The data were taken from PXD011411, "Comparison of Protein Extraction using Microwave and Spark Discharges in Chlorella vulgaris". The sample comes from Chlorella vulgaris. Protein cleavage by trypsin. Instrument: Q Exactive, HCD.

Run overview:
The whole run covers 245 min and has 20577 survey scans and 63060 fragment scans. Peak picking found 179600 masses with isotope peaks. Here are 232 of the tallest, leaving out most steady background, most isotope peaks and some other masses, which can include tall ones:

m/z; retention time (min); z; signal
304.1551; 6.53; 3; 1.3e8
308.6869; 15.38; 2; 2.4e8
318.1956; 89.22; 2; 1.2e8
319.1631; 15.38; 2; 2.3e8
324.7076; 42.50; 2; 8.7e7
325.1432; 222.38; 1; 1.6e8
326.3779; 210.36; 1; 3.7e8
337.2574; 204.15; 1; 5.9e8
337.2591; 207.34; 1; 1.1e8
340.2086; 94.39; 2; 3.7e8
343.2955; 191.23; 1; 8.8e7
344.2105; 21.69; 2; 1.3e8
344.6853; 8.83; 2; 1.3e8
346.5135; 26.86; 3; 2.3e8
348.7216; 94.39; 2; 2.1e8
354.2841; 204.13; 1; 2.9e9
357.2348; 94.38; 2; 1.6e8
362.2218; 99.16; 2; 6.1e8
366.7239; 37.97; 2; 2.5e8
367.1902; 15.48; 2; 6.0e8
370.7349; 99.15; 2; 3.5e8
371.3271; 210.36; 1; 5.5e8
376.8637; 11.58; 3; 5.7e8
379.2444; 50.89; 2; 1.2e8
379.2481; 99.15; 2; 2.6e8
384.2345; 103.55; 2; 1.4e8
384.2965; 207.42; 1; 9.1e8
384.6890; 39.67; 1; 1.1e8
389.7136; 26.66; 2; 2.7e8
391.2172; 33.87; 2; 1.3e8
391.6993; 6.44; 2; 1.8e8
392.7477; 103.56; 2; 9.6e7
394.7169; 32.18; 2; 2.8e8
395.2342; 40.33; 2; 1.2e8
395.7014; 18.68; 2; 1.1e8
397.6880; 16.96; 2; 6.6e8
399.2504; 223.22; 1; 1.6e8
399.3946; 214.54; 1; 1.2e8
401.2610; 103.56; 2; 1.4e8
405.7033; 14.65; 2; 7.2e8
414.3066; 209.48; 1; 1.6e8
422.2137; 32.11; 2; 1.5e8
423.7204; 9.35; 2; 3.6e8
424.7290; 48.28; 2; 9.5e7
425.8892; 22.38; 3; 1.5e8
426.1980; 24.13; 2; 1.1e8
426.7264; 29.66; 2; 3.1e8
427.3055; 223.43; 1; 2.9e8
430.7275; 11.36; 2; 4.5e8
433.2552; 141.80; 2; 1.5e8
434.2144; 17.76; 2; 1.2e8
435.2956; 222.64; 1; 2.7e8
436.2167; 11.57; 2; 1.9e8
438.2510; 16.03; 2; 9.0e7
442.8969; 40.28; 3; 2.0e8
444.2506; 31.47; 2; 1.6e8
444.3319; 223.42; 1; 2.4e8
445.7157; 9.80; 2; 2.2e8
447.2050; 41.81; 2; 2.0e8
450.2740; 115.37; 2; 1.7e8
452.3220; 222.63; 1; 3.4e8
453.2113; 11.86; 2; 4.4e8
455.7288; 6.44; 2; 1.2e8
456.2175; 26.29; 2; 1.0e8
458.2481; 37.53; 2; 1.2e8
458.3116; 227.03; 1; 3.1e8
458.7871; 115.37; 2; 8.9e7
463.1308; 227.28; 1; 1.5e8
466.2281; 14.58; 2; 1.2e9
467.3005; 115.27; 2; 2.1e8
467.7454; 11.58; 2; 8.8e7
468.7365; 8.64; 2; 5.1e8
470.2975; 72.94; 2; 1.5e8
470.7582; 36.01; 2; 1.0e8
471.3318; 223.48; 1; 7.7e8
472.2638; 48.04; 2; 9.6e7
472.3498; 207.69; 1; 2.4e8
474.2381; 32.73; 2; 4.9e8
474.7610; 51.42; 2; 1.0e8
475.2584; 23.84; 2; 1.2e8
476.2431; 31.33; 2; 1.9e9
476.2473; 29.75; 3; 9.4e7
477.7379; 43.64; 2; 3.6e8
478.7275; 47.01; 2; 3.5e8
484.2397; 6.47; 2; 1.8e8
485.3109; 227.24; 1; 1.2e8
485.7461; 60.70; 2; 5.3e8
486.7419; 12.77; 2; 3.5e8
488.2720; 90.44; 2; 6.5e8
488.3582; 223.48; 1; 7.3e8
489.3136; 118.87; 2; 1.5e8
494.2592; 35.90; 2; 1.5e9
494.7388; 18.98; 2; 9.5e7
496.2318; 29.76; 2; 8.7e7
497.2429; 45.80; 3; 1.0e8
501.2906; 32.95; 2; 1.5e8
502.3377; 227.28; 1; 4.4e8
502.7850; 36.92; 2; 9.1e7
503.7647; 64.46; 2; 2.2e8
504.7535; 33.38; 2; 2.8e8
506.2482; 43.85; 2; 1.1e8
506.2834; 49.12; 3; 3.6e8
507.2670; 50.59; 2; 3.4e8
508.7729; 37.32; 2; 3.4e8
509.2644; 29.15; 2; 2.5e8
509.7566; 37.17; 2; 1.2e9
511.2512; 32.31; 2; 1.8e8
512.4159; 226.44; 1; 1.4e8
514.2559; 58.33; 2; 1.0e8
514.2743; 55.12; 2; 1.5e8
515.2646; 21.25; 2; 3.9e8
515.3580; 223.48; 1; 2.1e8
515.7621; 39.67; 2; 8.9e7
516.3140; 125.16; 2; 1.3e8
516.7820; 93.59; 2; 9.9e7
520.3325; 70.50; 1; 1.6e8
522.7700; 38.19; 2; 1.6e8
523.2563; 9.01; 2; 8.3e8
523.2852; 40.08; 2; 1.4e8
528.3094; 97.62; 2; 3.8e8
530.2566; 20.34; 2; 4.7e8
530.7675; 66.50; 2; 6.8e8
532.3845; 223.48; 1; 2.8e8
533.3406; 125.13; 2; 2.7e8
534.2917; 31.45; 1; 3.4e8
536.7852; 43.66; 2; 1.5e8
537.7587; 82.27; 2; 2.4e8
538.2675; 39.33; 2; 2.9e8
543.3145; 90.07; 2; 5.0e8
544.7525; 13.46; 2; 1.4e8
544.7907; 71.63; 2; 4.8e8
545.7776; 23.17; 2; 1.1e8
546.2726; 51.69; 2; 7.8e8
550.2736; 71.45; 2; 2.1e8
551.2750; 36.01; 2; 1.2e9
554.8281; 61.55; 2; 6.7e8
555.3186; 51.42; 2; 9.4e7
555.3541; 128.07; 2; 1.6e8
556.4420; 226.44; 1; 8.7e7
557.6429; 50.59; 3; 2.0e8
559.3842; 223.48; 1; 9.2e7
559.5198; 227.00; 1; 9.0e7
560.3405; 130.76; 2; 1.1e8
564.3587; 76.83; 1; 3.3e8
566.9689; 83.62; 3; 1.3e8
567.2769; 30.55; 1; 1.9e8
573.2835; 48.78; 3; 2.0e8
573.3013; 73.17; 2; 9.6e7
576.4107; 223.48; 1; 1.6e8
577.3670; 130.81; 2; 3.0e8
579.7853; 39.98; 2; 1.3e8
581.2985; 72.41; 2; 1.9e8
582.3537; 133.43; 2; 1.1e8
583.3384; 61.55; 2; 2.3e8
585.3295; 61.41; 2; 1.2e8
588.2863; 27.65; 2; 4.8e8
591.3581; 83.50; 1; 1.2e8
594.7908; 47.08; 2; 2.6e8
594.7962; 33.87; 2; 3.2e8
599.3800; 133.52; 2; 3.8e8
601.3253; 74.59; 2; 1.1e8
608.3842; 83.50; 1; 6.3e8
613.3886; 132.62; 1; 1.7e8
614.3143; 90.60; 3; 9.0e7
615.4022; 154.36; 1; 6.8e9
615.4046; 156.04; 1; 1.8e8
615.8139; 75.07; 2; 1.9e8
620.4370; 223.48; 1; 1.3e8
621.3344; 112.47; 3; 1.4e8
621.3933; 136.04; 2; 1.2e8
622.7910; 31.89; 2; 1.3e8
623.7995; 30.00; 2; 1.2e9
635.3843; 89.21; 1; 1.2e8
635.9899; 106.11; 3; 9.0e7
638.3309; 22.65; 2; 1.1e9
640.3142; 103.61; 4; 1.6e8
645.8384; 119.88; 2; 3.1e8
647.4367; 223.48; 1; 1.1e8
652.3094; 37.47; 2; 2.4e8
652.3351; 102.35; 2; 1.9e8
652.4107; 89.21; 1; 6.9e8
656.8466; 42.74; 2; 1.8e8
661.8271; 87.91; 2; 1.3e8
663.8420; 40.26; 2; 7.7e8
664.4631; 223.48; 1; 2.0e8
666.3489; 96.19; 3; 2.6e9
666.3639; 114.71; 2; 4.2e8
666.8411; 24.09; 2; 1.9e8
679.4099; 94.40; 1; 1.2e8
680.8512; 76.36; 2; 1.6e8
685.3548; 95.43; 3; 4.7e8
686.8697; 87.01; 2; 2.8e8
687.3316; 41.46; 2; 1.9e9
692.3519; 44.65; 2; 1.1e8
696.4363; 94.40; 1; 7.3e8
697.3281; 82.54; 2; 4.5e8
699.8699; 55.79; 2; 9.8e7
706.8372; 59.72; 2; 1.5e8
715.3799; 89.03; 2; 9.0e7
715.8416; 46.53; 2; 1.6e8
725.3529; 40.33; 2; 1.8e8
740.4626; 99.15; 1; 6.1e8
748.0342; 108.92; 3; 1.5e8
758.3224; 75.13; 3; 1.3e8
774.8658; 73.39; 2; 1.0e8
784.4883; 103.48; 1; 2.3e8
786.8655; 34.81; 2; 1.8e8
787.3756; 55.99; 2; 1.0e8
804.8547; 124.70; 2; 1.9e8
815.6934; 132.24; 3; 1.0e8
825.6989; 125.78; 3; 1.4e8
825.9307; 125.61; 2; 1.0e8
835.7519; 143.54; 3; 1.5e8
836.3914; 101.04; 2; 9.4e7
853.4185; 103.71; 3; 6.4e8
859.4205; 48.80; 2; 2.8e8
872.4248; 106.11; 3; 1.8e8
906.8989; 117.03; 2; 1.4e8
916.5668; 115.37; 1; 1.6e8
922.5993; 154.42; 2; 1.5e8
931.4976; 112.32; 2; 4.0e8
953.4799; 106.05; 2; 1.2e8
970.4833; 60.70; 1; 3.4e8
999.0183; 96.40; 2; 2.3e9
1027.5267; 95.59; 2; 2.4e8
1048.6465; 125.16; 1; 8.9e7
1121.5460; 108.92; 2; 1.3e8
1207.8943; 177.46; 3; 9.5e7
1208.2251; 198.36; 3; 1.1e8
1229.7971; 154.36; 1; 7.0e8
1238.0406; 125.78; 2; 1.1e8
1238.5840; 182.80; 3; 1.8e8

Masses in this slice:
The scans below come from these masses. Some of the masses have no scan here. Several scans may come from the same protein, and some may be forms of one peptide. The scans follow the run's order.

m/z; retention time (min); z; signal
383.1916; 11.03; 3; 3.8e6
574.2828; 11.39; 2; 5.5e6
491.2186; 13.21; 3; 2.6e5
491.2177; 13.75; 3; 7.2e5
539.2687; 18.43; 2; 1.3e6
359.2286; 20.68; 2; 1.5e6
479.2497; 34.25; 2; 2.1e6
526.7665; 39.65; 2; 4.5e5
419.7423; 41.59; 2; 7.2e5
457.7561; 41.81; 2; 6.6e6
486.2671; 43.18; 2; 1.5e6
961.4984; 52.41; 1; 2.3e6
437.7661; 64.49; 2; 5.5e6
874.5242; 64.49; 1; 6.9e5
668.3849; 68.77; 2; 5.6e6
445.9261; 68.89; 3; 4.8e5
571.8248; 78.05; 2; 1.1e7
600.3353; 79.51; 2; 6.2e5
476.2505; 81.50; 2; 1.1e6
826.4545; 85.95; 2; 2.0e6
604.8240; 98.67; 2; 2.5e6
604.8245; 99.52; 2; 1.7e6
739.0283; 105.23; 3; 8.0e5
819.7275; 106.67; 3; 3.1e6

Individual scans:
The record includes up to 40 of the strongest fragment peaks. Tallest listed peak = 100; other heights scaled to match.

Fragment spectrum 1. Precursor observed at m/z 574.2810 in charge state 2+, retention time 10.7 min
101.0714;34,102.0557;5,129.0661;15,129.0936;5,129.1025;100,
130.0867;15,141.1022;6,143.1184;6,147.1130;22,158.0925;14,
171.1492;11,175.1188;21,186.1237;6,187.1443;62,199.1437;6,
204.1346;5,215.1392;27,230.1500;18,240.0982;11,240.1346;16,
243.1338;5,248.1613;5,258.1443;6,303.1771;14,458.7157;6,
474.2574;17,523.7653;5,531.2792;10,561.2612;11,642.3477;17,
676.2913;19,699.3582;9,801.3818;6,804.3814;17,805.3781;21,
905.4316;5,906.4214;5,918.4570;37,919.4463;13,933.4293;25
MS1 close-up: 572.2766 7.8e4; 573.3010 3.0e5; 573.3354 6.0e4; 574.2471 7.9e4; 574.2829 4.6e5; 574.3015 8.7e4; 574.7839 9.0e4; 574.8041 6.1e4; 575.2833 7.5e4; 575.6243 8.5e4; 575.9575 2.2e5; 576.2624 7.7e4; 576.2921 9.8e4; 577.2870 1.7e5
Peak annotations:
mz,ion
101.0714,Q immonium
102.0557,E immonium
158.0925,y1-NH3
175.1188,y1
187.1443,a2
215.1392,b2
303.1771,y2
523.7653,y8(2+)
561.2612,y4
676.2913,y5
804.3814,y6
933.4293,y7
Potential peptides:
1) TLEKDEEQR	high, 99%

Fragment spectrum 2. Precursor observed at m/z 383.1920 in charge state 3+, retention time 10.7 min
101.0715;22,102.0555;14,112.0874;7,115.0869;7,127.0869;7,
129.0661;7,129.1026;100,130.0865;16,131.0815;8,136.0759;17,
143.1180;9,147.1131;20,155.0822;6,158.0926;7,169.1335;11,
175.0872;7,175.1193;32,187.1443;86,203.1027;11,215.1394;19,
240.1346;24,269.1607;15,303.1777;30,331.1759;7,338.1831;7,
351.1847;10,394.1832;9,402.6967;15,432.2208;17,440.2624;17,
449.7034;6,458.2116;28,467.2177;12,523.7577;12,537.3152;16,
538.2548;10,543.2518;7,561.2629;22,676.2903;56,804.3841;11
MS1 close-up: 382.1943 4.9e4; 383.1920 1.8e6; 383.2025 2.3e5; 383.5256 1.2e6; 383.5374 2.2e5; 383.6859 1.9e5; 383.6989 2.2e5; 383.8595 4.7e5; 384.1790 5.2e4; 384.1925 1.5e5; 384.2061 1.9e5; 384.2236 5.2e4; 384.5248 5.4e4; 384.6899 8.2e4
Same neutral mass as scan 1, at another charge and at about the same time. Shared peaks include scan 1's b2, y1, y2, y4, y5, y6 and y8(2+).
Peak annotations:
mz,ion
101.0715,Q immonium
102.0555,E immonium
112.0874,R-NH3 immonium
158.0926,y1-NH3
175.1193,y1
187.1443,a2
215.1394,b2
303.1777,y2
394.1832,y6-NH3(2+)
402.6967,y6(2+)
432.2208,y3
458.2116,y7-H2O(2+)
467.2177,y7(2+)
523.7577,y8(2+)
543.2518,y4-H2O
561.2629,y4
676.2903,y5
804.3841,y6
Potential peptides:
1) TLEKDEEQR	high, 99%

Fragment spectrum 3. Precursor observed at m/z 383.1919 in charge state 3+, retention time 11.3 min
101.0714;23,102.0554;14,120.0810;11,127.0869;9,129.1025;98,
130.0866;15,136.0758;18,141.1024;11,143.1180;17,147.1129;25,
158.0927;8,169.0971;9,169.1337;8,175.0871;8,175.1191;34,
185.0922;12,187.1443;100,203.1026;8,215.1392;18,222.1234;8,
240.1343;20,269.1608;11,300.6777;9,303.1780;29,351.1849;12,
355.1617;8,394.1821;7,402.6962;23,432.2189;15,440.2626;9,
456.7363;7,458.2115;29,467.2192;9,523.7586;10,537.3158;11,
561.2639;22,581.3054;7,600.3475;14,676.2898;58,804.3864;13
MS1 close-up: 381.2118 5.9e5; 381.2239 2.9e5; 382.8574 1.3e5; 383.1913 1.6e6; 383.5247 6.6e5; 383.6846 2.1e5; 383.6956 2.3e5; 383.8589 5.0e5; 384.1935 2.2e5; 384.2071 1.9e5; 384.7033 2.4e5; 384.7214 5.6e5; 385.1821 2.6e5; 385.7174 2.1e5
The same precursor as scan 2. Recurring here: that scan's y2, y3, y4, y5, y6, y6(2+), y7(2+) and y8(2+).
Peak annotations:
mz,ion
101.0714,Q immonium
102.0554,E immonium
158.0927,y1-NH3
175.1191,y1
187.1443,a2
215.1392,b2
303.1780,y2
394.1821,y6-NH3(2+)
402.6962,y6(2+)
432.2189,y3
458.2115,y7-H2O(2+)
467.2192,y7(2+)
523.7586,y8(2+)
561.2639,y4
676.2898,y5
804.3864,y6
Potential peptides:
1) TLEKDEEQR	high, 99%

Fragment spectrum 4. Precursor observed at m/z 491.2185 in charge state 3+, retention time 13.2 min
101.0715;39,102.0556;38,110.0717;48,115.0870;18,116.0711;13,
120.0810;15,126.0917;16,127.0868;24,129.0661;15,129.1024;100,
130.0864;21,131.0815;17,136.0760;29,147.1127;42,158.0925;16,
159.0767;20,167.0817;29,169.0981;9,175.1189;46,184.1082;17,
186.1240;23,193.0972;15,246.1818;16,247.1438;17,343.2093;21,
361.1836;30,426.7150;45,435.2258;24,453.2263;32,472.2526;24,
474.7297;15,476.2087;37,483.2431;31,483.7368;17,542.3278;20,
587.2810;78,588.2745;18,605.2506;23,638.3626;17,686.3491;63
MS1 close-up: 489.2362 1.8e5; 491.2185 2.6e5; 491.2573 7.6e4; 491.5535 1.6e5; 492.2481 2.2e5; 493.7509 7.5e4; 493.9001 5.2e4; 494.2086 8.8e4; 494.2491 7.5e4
Peak annotations:
mz,ion
102.0556,E immonium
110.0717,H immonium
158.0925,y1-NH3
175.1189,y1
186.1240,a2
361.1836,y3
476.2087,y4
605.2506,y5
Potential peptides:
1) NVVHGSDSAEN(deam)GER	medium, 80%

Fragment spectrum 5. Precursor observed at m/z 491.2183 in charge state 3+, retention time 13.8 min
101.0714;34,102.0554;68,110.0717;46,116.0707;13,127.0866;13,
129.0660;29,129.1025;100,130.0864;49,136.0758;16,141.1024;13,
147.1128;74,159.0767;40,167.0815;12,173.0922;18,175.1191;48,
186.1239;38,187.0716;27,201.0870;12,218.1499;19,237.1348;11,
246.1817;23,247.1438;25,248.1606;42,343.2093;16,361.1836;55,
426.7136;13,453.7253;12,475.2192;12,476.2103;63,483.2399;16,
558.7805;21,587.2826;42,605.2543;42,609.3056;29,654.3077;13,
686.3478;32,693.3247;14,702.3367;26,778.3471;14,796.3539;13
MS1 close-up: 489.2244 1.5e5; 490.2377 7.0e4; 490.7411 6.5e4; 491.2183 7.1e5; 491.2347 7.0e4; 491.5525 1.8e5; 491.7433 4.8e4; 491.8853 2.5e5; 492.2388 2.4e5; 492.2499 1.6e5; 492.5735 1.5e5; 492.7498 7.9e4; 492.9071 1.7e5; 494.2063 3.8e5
Peak annotations:
mz,ion
102.0554,E immonium
110.0717,H immonium
175.1191,y1
186.1239,a2
361.1836,y3
476.2103,y4
605.2543,y5
778.3471,b8-H2O
796.3539,b8
Potential peptides:
1) NVVHGSDSAEN(deam)GER	fairly high, 90%

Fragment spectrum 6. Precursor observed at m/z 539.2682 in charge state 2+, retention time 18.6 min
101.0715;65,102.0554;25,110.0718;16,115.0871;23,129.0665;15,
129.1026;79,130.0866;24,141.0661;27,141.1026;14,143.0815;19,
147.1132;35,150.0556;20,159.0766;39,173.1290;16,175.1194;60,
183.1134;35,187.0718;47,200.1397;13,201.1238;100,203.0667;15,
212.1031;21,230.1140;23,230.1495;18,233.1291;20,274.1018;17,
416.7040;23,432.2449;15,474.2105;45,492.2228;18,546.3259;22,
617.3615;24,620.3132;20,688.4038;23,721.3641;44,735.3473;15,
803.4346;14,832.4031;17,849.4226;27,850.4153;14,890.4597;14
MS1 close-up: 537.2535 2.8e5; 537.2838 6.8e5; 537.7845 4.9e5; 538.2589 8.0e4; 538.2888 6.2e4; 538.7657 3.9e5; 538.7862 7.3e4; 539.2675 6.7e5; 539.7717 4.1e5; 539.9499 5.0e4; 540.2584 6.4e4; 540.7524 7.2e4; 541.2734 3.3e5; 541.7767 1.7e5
Peak annotations:
mz,ion
101.0715,Q immonium
129.1026,y1-H2O
130.0866,y1-NH3
147.1132,y1
159.0766,a2
187.0718,b2
212.1031,int(AGT-H2O)
230.1140,int(AGT)
274.1018,b3
546.3259,y5
617.3615,y6
688.4038,y7
803.4346,y8
890.4597,y9
Potential peptides:
1) ADSDAAGTQLK isolated at M+1	high, 99%

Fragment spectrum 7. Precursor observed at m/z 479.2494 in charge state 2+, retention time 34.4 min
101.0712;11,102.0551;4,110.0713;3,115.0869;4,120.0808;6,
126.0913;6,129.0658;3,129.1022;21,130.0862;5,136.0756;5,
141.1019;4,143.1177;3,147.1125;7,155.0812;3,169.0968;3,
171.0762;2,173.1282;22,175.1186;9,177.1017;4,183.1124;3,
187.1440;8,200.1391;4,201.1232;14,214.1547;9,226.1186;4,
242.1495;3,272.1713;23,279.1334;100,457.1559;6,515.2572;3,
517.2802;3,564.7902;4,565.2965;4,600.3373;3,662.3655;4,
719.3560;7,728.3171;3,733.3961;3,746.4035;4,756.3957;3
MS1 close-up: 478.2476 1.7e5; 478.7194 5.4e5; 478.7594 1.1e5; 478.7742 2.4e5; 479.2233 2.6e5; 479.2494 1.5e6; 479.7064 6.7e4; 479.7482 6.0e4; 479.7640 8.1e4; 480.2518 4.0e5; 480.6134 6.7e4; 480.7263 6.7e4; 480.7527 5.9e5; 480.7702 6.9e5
Peak annotations: no ion series assigned
Potential peptides: unknown

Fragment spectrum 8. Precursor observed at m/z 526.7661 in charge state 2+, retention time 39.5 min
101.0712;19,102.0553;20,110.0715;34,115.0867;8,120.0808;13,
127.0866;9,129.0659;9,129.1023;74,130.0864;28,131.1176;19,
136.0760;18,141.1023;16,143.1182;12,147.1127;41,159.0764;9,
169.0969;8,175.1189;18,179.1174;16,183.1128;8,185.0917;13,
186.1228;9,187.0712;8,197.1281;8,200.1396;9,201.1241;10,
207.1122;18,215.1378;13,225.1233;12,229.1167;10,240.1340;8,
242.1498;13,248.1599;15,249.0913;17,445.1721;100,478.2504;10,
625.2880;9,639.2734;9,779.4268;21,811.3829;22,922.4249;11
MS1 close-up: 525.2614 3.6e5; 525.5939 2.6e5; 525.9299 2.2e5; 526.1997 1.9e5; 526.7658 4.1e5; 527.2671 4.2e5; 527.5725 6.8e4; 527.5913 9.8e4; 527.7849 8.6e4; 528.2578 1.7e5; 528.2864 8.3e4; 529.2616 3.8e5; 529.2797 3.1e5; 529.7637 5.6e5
Peak annotations:
mz,ion
101.0712,Q immonium
102.0553,E immonium
129.1023,y1-H2O
130.0864,y1-NH3
136.0760,Y immonium
147.1127,y1
225.1233,b2-NH3
242.1498,b2
625.2880,y5
811.3829,y7
922.4249,y8-NH3
Potential peptides:
1) LQSVEDAYK	medium, 70%

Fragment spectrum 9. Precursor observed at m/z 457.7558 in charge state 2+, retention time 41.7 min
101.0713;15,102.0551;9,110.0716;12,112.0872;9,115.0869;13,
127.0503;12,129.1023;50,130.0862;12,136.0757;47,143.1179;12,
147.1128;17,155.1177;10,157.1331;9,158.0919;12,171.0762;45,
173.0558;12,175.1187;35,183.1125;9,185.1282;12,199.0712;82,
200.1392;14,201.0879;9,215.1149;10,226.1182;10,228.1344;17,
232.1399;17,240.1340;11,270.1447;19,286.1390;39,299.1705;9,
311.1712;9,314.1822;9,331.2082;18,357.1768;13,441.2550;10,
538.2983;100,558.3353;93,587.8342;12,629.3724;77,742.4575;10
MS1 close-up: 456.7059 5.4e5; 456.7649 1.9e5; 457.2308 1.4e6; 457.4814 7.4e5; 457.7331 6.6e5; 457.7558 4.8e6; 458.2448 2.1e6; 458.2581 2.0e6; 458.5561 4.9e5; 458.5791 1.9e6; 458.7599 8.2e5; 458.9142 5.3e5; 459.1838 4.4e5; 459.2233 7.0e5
Peak annotations:
mz,ion
101.0713,Q immonium
112.0872,R-NH3 immonium
158.0919,y1-NH3
173.0558,b2
175.1187,y1
215.1149,y2-NH3
232.1399,y2
286.1390,b3
299.1705,int(AVQ)
314.1822,y3-NH3
331.2082,y3
357.1768,b4
441.2550,y4-H2O
558.3353,y5
629.3724,y6
742.4575,y7
Potential peptides:
1) GDLAVQVGR	fairly high, 95%

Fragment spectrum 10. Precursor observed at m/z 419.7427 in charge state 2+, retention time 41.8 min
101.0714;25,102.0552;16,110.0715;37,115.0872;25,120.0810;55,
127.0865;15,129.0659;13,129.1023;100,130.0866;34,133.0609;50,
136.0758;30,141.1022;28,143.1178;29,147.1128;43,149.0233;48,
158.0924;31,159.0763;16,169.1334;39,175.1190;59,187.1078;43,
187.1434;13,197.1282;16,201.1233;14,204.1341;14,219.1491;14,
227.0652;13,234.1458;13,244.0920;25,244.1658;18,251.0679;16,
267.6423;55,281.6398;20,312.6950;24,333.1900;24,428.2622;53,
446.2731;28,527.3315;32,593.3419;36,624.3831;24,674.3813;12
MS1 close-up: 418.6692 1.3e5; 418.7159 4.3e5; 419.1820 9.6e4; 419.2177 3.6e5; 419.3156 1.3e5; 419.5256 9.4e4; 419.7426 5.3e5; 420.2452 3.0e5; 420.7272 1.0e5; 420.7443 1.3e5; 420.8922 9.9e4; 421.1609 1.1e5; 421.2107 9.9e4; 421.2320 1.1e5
Peak annotations: no ion series assigned
Potential peptides: no confident match

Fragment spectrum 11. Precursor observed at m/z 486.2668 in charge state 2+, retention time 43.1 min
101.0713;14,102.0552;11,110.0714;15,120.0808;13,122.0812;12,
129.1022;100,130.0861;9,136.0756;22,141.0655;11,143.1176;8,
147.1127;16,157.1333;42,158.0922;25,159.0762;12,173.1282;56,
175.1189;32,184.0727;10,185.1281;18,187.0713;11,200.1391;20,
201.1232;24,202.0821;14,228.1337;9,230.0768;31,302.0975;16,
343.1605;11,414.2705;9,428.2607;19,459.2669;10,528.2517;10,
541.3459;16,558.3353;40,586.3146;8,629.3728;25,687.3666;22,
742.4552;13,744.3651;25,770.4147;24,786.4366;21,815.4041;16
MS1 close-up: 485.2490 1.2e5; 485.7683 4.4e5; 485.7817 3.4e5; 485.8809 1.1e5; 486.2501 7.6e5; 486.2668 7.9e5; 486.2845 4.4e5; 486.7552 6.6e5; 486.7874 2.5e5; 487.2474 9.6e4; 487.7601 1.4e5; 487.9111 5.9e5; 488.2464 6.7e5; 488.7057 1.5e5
Compared with scan 9, the neutral mass is about 57.02 Da heavier. The peaks in common include that scan's y1, y5, y6 and y7. Shifted by that mass: scan 9's b2 to 230.0768, b3 to 343.1605.
Peak annotations:
mz,ion
101.0713,Q immonium
158.0922,y1-NH3
175.1189,y1
202.0821,a2
230.0768,b2
343.1605,b3
459.2669,y4
558.3353,y5
629.3728,y6
742.4552,y7
Potential peptides:
1) (cam)-GDLAVQVGR	low, 60%
2) GD(cam)LAVQVGR	very low, 10%

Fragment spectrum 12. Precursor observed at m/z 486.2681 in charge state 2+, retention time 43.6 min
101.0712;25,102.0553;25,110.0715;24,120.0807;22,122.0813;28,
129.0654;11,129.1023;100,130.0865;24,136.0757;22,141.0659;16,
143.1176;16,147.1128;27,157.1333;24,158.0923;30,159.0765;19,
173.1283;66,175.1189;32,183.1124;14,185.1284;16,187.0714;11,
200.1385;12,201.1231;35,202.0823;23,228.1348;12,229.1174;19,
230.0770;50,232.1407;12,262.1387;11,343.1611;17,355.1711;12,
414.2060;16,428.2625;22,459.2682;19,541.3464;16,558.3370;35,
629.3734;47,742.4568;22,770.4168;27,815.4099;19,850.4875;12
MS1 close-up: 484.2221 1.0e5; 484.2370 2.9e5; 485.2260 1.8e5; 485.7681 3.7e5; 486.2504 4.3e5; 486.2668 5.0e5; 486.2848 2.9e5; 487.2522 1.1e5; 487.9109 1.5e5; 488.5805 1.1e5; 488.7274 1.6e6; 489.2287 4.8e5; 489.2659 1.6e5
Against scan 9, the neutral mass is about 57.02 Da heavier. Shared peaks include scan 9's y1, y2, y5, y6 and y7. Moved by the same mass: scan 9's b2 to 230.0770, b3 to 343.1611.
Peak annotations:
mz,ion
101.0712,Q immonium
158.0923,y1-NH3
175.1189,y1
202.0823,a2
230.0770,b2
232.1407,y2
343.1611,b3
459.2682,y4
558.3370,y5
629.3734,y6
742.4568,y7
Potential peptides:
1) (cam)-GDLAVQVGR	medium, 70%

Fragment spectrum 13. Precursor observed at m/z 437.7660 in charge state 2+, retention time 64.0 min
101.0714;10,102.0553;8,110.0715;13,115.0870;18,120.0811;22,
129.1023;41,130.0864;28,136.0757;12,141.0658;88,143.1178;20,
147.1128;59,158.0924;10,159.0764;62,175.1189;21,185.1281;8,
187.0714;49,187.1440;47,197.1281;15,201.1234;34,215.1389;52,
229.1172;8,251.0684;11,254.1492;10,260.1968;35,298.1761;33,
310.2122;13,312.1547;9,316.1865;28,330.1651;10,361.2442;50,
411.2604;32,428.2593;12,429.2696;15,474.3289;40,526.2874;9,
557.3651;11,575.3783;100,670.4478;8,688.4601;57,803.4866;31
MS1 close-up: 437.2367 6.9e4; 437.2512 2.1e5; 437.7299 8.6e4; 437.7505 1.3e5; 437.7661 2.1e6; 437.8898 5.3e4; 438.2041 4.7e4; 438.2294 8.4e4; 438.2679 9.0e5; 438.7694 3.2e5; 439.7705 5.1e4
Peak annotations:
mz,ion
129.1023,y1-H2O
130.0864,y1-NH3
147.1128,y1
159.0764,a2
187.0714,b2
187.1440,int(IT-CO)
197.1281,int(IT-H2O)
201.1234,int(DI-CO)
215.1389,int(IT)
229.1172,int(DI)
260.1968,y2
298.1761,int(TLT-H2O)
312.1547,int(DIT-H2O)
316.1865,int(TLT)
330.1651,int(DIT)
361.2442,y3
429.2696,int(ITLT)
474.3289,y4
557.3651,y5-H2O
575.3783,y5
670.4478,y6-H2O
688.4601,y6
803.4866,y7
Potential peptides:
1) ADITLTIK	high, 99%

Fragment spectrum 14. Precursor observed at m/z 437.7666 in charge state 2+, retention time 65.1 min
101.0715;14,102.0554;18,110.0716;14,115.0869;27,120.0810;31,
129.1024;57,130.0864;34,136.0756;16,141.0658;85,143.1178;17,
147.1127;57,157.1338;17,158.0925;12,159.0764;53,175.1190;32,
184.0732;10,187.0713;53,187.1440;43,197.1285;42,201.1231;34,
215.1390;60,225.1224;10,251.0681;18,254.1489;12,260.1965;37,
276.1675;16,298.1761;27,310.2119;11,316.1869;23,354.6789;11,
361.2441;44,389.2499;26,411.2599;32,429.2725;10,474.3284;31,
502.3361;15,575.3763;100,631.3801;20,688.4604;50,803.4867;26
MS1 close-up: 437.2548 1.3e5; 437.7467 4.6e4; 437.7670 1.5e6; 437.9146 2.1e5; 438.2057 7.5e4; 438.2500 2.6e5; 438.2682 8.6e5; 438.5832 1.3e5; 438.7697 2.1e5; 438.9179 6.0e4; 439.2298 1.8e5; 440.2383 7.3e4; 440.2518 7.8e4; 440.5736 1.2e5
The same precursor as scan 13. Recurring here: scan 13's b2, y1, y2, y3, y4, y5, y6 and y7.
Peak annotations:
mz,ion
129.1024,y1-H2O
130.0864,y1-NH3
147.1127,y1
159.0764,a2
187.0713,b2
260.1965,y2
298.1761,int(TLT-H2O)
316.1869,int(TLT)
361.2441,y3
429.2725,int(ITLT)
474.3284,y4
575.3763,y5
688.4604,y6
803.4867,y7
Potential peptides:
1) ADITLTIK	high, 99%

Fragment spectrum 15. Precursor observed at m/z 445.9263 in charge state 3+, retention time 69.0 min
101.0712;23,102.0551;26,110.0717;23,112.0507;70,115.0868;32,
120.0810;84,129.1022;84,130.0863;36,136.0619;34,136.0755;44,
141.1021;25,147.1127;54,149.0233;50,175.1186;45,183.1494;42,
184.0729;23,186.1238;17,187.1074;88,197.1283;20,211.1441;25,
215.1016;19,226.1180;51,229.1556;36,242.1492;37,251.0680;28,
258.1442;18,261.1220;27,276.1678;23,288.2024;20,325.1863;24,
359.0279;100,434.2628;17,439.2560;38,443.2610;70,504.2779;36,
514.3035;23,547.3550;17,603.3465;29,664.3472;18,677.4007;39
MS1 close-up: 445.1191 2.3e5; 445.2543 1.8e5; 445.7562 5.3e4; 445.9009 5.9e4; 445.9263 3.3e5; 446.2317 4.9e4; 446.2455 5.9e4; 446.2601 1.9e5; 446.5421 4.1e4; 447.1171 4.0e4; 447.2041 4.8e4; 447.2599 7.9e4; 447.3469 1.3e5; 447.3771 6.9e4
Peak annotations:
mz,ion
101.0712,Q immonium
129.1022,y1-H2O
130.0863,y1-NH3
147.1127,y1
242.1492,b2
443.2610,y4
514.3035,y5
547.3550,b5-H2O
Potential peptides:
1) LQPILDAAAPQAK	fairly high, 90%

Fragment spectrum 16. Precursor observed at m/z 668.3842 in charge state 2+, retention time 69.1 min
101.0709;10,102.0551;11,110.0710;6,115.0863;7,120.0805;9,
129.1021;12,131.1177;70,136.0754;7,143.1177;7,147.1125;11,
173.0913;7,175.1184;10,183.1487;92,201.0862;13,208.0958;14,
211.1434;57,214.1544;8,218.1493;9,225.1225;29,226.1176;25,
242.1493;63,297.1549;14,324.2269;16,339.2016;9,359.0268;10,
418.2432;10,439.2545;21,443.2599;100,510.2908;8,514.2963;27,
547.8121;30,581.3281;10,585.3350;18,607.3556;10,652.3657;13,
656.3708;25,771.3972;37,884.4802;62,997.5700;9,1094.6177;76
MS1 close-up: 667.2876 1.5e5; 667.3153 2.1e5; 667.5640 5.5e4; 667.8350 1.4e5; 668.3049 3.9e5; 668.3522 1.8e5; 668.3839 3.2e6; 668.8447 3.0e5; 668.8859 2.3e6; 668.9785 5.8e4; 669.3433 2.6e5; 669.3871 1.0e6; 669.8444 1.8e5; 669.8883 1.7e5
The same neutral mass as scan 15, in a different charge state and at about the same time. Shared peaks include that scan's b2, y1, y4 and y5.
Peak annotations:
mz,ion
101.0709,Q immonium
129.1021,y1-H2O
147.1125,y1
183.1487,int(PI-CO)
211.1434,int(PI)
214.1544,a2
218.1493,y2
225.1225,b2-NH3
226.1176,int(QP)
242.1493,b2
297.1549,int(APQ)
324.2269,int(PIL)
339.2016,b3
439.2545,int(PILD)
443.2599,y4
510.2908,int(PILDA)
514.2963,y5
547.8121,y11(2+)
581.3281,int(PILDAA)
585.3350,y6
656.3708,y7
771.3972,y8
884.4802,y9
997.5700,y10
1094.6177,y11
Potential peptides:
1) LQPILDAAAPQAK	high, 99%

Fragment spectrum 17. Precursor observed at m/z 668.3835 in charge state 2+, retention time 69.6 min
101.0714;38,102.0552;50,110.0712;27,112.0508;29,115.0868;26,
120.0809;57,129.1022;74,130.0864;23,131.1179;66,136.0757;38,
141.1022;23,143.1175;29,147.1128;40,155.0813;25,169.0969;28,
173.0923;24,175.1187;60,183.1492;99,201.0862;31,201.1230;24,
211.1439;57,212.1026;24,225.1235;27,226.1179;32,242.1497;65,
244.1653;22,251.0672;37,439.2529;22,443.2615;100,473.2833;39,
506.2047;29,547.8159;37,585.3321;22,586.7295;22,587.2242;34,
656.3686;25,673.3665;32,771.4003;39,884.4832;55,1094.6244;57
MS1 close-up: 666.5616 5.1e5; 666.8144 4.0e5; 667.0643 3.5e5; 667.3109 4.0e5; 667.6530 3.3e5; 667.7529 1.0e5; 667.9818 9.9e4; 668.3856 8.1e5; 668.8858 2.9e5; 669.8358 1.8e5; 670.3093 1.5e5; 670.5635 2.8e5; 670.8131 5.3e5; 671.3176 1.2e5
Same precursor as scan 16. The peaks in common include that scan's y1, y4, y6, y7, y8, y9, y11 and y11(2+).
Peak annotations:
mz,ion
101.0714,Q immonium
129.1022,y1-H2O
130.0864,y1-NH3
147.1128,y1
201.1230,y2-NH3
225.1235,b2-NH3
242.1497,b2
439.2529,int(PILD)
443.2615,y4
547.8159,y11(2+)
585.3321,y6
656.3686,y7
771.4003,y8
884.4832,y9
1094.6244,y11
Potential peptides:
1) LQPILDAAAPQAK	high, 99%

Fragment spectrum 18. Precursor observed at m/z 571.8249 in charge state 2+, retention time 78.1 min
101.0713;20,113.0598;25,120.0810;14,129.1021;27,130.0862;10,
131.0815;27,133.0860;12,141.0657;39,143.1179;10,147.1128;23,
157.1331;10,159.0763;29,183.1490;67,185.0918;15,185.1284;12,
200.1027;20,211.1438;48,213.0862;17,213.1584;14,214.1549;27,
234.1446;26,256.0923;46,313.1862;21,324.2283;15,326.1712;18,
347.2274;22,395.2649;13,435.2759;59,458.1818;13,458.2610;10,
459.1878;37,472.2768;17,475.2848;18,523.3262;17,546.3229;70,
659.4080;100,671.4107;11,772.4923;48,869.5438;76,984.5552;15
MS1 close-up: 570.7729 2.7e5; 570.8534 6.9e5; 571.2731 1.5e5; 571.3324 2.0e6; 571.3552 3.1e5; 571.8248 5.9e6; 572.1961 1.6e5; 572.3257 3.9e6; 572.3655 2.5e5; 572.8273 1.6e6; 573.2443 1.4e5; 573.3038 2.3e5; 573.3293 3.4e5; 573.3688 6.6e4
Peak annotations:
mz,ion
101.0713,Q immonium
129.1021,y1-H2O
130.0862,y1-NH3
131.0815,a2
141.0657,b2-H2O
147.1128,y1
157.1331,int(LA-CO)
159.0763,b2
183.1490,int(PL-CO)
185.0918,int(DP-CO)
185.1284,int(LA)
200.1027,int(AQ)
211.1438,int(PL)
213.0862,int(DP)
234.1446,y2
256.0923,b3-H2O
313.1862,int(LAQ)
324.2283,int(PLL)
326.1712,int(DPL)
347.2274,y3
395.2649,int(PLLA)
435.2759,y8(2+)
458.2610,y4-NH3
475.2848,y4
523.3262,int(PLLAQ)
546.3229,y5
659.4080,y6
772.4923,y7
869.5438,y8
Potential peptides:
1) ASDPLLAQLSK	high, 99%

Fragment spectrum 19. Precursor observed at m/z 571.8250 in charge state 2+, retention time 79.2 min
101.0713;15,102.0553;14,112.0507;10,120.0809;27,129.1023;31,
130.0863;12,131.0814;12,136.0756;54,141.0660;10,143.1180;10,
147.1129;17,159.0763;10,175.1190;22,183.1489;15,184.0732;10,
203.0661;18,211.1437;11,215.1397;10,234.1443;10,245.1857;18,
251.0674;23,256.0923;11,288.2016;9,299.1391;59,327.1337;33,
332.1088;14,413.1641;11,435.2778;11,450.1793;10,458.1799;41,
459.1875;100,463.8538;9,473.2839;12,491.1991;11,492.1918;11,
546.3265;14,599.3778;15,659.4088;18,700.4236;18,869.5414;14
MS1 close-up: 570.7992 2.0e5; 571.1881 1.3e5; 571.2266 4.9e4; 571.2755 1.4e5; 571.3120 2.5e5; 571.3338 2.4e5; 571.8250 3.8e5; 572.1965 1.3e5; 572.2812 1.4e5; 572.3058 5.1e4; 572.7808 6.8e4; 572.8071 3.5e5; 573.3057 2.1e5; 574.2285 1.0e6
The same precursor as scan 18. The peaks in common include that scan's b2, y1, y2, y5, y6, y8 and y8(2+).
Peak annotations:
mz,ion
101.0713,Q immonium
129.1023,y1-H2O
130.0863,y1-NH3
131.0814,a2
141.0660,b2-H2O
147.1129,y1
159.0763,b2
234.1443,y2
256.0923,b3-H2O
435.2778,y8(2+)
546.3265,y5
659.4088,y6
869.5414,y8
Potential peptides:
1) ASDPLLAQLSK	high, 99%

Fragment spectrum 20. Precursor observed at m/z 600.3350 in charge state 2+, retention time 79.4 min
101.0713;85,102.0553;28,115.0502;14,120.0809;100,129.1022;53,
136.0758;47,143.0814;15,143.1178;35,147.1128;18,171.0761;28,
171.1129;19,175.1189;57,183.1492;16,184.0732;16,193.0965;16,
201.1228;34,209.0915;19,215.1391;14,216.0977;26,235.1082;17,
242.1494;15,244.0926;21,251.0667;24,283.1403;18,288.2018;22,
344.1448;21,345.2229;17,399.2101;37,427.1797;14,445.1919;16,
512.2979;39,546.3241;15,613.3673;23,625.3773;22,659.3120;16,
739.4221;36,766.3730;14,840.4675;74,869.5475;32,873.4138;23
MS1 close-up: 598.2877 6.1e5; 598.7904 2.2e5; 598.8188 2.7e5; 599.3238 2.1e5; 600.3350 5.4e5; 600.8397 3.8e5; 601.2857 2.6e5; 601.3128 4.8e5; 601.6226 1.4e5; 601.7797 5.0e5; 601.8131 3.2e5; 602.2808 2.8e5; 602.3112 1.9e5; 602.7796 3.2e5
Peak annotations:
mz,ion
101.0713,a1
129.1022,y1-H2O
147.1128,y1
216.0977,b2
546.3241,y5
869.5475,y8
Potential peptides:
1) (cam)-ASDPLLAQLSK	very low, 30%

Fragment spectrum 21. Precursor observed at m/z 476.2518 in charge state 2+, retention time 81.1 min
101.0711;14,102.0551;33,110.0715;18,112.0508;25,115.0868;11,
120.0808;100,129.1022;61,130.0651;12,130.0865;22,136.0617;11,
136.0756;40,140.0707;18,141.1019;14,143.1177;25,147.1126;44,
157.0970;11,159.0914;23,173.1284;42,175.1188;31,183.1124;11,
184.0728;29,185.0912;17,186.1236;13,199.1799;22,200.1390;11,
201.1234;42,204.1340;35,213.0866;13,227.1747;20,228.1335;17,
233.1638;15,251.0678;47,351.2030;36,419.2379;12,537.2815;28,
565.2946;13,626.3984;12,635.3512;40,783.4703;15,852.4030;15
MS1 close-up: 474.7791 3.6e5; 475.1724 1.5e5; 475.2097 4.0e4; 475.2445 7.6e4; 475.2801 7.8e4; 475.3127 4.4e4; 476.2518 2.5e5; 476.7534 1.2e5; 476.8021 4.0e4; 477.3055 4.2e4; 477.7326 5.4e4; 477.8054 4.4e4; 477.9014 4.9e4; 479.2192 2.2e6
Peak annotations:
mz,ion
102.0551,a1
120.0808,F immonium
129.1022,y1-H2O
130.0865,y1-NH3
147.1126,y1
159.0914,W immonium
186.1236,y2-H2O
204.1340,y2
213.0866,b2-H2O
351.2030,y3
537.2815,y4
Potential peptides:
1) ETALWFGK	high, 99%

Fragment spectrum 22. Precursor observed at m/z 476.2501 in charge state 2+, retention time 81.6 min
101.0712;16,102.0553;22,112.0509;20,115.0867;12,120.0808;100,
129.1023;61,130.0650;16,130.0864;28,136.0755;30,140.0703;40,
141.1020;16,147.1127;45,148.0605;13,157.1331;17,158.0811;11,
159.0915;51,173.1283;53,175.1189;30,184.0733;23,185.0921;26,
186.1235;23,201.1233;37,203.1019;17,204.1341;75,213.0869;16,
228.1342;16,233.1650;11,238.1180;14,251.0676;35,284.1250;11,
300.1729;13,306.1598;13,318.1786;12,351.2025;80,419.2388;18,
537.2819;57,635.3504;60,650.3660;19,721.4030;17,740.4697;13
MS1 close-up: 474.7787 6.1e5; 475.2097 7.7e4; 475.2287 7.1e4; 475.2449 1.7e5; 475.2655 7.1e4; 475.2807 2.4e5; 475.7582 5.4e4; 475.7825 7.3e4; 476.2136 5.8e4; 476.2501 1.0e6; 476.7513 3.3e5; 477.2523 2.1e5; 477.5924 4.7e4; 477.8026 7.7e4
Same precursor as scan 21. The peaks in common include that scan's y1, y2, y3 and y4.
Peak annotations:
mz,ion
102.0553,a1
120.0808,F immonium
129.1023,y1-H2O
130.0864,y1-NH3
147.1127,y1
159.0915,W immonium
186.1235,y2-H2O
203.1019,a2
204.1341,y2
213.0869,b2-H2O
284.1250,b3-H2O
300.1729,int(LW)
351.2025,y3
537.2819,y4
650.3660,y5
721.4030,y6
Potential peptides:
1) ETALWFGK	high, 99%

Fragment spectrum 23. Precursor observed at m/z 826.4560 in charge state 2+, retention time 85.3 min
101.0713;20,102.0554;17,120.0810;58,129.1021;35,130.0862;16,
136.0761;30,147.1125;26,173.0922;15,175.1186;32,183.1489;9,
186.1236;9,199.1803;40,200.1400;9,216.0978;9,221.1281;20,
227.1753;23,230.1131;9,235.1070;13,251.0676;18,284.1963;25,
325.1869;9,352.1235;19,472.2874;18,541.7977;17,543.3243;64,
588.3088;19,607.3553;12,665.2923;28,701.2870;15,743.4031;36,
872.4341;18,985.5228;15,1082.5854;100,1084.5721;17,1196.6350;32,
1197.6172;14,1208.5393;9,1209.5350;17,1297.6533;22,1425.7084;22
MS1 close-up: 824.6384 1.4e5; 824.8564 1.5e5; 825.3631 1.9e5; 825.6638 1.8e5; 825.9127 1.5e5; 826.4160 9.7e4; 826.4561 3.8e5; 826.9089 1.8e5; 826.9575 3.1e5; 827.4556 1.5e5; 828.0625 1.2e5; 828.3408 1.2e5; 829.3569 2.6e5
Peak annotations:
mz,ion
102.0554,E immonium
173.0922,int(AT)
175.1186,y1
199.1803,a2
216.0978,int(TN)
227.1753,b2
230.1131,int(GAT)
284.1963,b3
325.1869,int(NPL)
541.7977,y10(2+)
543.3243,y5
743.4031,y7
872.4341,y8
985.5228,y9
1082.5854,y10
1196.6350,y11
1297.6533,y12
1425.7084,y14
Potential peptides:
1) LIGATNPLEAEPGTIR	high, 99%

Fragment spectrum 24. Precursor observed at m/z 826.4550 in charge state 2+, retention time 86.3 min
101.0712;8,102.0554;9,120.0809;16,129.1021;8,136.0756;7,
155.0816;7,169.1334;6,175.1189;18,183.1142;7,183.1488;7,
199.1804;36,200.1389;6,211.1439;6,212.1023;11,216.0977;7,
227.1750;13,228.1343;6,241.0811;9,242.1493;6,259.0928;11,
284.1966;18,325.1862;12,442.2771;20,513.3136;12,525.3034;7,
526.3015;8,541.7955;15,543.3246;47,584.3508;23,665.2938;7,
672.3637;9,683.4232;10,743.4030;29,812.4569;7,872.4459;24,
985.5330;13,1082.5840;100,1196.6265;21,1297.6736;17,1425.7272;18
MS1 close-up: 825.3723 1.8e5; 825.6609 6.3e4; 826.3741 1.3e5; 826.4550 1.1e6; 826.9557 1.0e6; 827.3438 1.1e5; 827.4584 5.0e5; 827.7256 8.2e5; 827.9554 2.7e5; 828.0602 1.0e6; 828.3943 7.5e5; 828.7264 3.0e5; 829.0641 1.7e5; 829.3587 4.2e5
Same precursor as scan 23. Shared peaks include that scan's y7, y8, y9, y10, y10(2+), y11, y12 and y14.
Peak annotations:
mz,ion
102.0554,E immonium
155.0816,int(PG)
175.1189,y1
183.1488,int(PL-CO)
199.1804,a2
211.1439,int(PL)
212.1023,int(NP)
216.0977,int(TN)
227.1750,b2
242.1493,int(IGA)
284.1966,b3
325.1862,int(NPL)
526.3015,y5-NH3
541.7955,y10(2+)
543.3246,y5
672.3637,y6
743.4030,y7
872.4459,y8
985.5330,y9
1082.5840,y10
1196.6265,y11
1297.6736,y12
1425.7272,y14
Potential peptides:
1) LIGATNPLEAEPGTIR	high, 99%

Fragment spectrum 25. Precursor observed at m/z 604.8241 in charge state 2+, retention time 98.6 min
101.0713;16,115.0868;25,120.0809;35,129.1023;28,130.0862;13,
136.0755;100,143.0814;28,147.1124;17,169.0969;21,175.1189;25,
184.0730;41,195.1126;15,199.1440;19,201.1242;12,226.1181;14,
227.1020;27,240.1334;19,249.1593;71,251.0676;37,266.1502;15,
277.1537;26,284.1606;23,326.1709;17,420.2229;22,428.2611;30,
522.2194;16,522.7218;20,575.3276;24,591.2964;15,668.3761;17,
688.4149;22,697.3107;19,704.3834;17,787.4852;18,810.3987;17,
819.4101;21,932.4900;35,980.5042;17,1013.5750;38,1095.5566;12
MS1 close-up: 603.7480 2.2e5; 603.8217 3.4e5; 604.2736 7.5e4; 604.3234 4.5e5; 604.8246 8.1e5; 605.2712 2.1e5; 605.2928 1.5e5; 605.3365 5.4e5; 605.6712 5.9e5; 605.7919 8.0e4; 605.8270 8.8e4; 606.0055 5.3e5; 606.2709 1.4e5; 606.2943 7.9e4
Peak annotations:
mz,ion
129.1023,y1-H2O
130.0862,y1-NH3
136.0755,Y immonium
147.1124,y1
249.1593,a2
277.1537,b2
591.2964,y5
704.3834,y6
819.4101,y7
932.4900,y8
1095.5566,y9
Potential peptides:
1) IYLDISDEIK	high, 99%
Likely also present: AAAPAPPPQPEVLFPVGR/3 at m/z 605.34, with b2 143.0814, y1 175.1189, y4 428.2611, y5 575.3276, y6 688.4149, y7 787.4852, y9 1013.5750

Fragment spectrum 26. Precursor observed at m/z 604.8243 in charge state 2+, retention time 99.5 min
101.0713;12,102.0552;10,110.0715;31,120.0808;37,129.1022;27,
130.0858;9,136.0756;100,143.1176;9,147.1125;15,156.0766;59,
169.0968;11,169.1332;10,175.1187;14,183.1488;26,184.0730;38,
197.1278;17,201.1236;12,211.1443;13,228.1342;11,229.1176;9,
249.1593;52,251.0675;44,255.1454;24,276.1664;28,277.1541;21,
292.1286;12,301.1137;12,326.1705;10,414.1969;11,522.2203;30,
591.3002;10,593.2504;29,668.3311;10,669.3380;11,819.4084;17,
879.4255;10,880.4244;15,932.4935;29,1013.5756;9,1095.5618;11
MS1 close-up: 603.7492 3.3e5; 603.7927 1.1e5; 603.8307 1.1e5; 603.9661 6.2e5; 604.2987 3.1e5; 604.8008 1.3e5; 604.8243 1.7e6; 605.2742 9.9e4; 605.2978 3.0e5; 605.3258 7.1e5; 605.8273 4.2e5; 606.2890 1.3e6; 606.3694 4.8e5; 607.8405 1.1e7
The same precursor as scan 25. The peaks in common include that scan's b2, y1, y5, y7, y8 and y9.
Peak annotations:
mz,ion
102.0552,E immonium
129.1022,y1-H2O
130.0858,y1-NH3
136.0756,Y immonium
147.1125,y1
249.1593,a2
277.1541,b2
591.3002,y5
819.4084,y7
932.4935,y8
1095.5618,y9
Potential peptides:
1) IYLDISDEIK	high, 99%

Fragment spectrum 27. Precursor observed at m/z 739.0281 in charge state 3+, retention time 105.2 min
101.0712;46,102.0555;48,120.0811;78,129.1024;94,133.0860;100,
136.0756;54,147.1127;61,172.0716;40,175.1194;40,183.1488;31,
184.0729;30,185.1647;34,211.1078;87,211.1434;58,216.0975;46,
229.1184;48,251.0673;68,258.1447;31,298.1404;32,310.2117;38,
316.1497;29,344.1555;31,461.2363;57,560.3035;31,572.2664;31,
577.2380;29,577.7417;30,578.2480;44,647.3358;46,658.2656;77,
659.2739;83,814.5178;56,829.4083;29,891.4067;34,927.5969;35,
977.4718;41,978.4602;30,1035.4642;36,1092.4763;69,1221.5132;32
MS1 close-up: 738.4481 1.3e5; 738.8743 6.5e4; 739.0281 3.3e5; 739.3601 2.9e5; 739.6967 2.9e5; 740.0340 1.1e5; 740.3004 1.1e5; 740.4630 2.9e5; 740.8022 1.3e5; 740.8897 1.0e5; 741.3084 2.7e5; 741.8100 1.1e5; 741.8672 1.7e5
Peak annotations:
mz,ion
101.0712,Q immonium
102.0555,a1
129.1024,y1-H2O
147.1127,y1
211.1078,b2-H2O
229.1184,b2
298.1404,b3-H2O
310.2117,int(PLV)
316.1497,b3
344.1555,int(SQQ)
461.2363,y5
560.3035,y6
572.2664,b5
647.3358,y7
891.4067,y9
1035.4642,y11
1092.4763,y12
1221.5132,y13
Potential peptides:
1) (ac)-SVSQQPLVLEGGSDESVGDAAK	high, 99%

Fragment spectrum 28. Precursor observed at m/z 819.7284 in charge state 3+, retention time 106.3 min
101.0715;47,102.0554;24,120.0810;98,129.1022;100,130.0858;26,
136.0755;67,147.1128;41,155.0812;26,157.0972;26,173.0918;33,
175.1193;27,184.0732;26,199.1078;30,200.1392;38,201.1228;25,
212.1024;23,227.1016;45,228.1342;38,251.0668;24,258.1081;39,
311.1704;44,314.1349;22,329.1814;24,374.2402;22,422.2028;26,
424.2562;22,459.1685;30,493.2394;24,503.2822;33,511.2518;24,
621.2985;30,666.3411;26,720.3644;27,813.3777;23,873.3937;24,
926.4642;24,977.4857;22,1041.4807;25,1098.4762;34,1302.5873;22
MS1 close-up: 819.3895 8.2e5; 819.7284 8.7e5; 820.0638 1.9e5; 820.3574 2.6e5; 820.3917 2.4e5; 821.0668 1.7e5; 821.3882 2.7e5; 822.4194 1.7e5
Peak annotations:
mz,ion
101.0715,Q immonium
102.0554,a1
120.0810,F immonium
129.1022,y1-H2O
130.0858,y1-NH3
136.0755,Y immonium
147.1128,y1
173.0918,a2
228.1342,int(AGV)
258.1081,b3
314.1349,int(PES)
329.1814,int(AGVT)
374.2402,y3
503.2822,y4
511.2518,b6-H2O
666.3411,y5
813.3777,y6
926.4642,y7
977.4857,y8-CH4SO
1041.4807,y8
1302.5873,y10
Potential peptides:
1) EAGVTALAPESQNFDLM(ox)YEQVK isolated at M+1	fairly high, 90%

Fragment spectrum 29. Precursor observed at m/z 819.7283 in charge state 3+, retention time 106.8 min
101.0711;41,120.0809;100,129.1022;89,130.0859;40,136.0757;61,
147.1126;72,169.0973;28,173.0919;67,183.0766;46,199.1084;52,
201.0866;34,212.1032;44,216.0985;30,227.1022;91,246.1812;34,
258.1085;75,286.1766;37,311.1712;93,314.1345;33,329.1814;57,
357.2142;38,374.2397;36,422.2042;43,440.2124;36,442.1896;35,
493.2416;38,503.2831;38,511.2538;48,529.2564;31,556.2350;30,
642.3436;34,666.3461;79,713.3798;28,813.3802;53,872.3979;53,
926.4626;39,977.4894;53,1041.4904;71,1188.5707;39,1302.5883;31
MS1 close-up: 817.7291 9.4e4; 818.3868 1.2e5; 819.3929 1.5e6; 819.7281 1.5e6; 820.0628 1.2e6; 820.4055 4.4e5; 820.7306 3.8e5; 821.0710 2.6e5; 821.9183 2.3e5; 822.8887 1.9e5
Peak annotations:
mz,ion
101.0711,Q immonium
120.0809,F immonium
129.1022,y1-H2O
130.0859,y1-NH3
136.0757,Y immonium
147.1126,y1
169.0973,int(AP)
173.0919,a2
183.0766,b2-H2O
199.1084,int(PE-CO)
201.0866,b2
216.0985,int(SQ)
227.1022,int(PE)
246.1812,y2
258.1085,b3
286.1766,int(TAL)
314.1345,int(PES)
329.1814,int(AGVT)
357.2142,y3-NH3
374.2397,y3
440.2124,b5-H2O
442.1896,int(PESQ)
503.2831,y4
511.2538,b6-H2O
529.2564,b6
556.2350,int(PESQN)
642.3436,b7
666.3461,y5
713.3798,b8
813.3802,y6
872.3979,y14(2+)
926.4626,y7
977.4894,y8-CH4SO
1041.4904,y8
1188.5707,y9
Potential peptides:
1) EAGVTALAPESQNFDLM(ox)YEQVK isolated at M+1	high, 99%

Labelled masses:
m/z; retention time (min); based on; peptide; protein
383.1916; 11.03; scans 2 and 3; TLEKDEEQR; SCP2 domain-containing protein (A0A9D4TXB2)
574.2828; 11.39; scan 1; TLEKDEEQR; SCP2 domain-containing protein (A0A9D4TXB2)
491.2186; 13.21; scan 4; NVVHGSDSAEN(deam)GER (uncertain); nucleoside-diphosphate kinase (A0A9D4TT98), if the peptide is right
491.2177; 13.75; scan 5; NVVHGSDSAEN(deam)GER; nucleoside-diphosphate kinase (A0A9D4TT98)
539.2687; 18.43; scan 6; ADSDAAGTQLK isolated at M+1; Uncharacterized protein (A0A9D4U0S9)
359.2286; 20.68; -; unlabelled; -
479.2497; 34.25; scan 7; unlabelled; -
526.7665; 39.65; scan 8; LQSVEDAYK (uncertain); Uncharacterized protein (A0A9D4U0S9), if the peptide is right
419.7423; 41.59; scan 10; unlabelled; -
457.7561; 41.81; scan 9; GDLAVQVGR; nucleoside-diphosphate kinase (A0A9D4TT98)
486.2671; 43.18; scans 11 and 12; (cam)-GDLAVQVGR (uncertain); nucleoside-diphosphate kinase (A0A9D4TT98), if the peptide is right
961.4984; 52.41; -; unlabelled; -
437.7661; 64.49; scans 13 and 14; ADITLTIK; SCP2 domain-containing protein (A0A9D4TXB2)
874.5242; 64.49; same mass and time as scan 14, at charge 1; ADITLTIK; SCP2 domain-containing protein (A0A9D4TXB2)
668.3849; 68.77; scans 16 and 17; LQPILDAAAPQAK; SCP2 domain-containing protein (A0A9D4TXB2)
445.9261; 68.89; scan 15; LQPILDAAAPQAK; SCP2 domain-containing protein (A0A9D4TXB2)
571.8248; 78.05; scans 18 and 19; ASDPLLAQLSK; SCP2 domain-containing protein (A0A9D4TXB2)
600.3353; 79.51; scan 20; (cam)-ASDPLLAQLSK (only a guess); SCP2 domain-containing protein (A0A9D4TXB2), if the peptide is right
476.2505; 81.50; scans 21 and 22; ETALWFGK; nucleoside-diphosphate kinase (A0A9D4TT98)
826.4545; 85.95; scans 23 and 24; LIGATNPLEAEPGTIR; nucleoside-diphosphate kinase (A0A9D4TT98)
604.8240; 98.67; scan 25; IYLDISDEIK; Phosphoribulokinase (A0A9D4YU27)
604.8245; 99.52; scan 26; IYLDISDEIK; Phosphoribulokinase (A0A9D4YU27)
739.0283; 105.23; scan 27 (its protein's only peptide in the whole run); (ac)-SVSQQPLVLEGGSDESVGDAAK; molybdopterin molybdotransferase (A0A9D4Z254) (rests on one peptide)
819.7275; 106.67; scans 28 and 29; EAGVTALAPESQNFDLM(ox)YEQVK isolated at M+1; Phosphoribulokinase (A0A9D4YU27)

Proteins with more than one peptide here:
- Scans 1, 2, 3, 13, 14, 15, 16, 17, 18 and 19: 4 peptides of SCP2 domain-containing protein (D9Q98_006258, A0A9D4TXB2). These scans cover residues 37-56, 98-105 and 140-152 of its 153 residues. Scan 20 may belong here too.
- Scans 5, 9, 21, 22, 23 and 24: 4 peptides of nucleoside-diphosphate kinase (D9Q98_003728, A0A9D4TT98). These scans cover residues 126-172 of its 191 residues. Scans 4, 11 and 12 may belong here too.
- Scans 25, 26, 28 and 29: 2 peptides of Phosphoribulokinase (D9Q98_007999, A0A9D4YU27). These scans cover residues 131-152 and 205-214 of its 407 residues.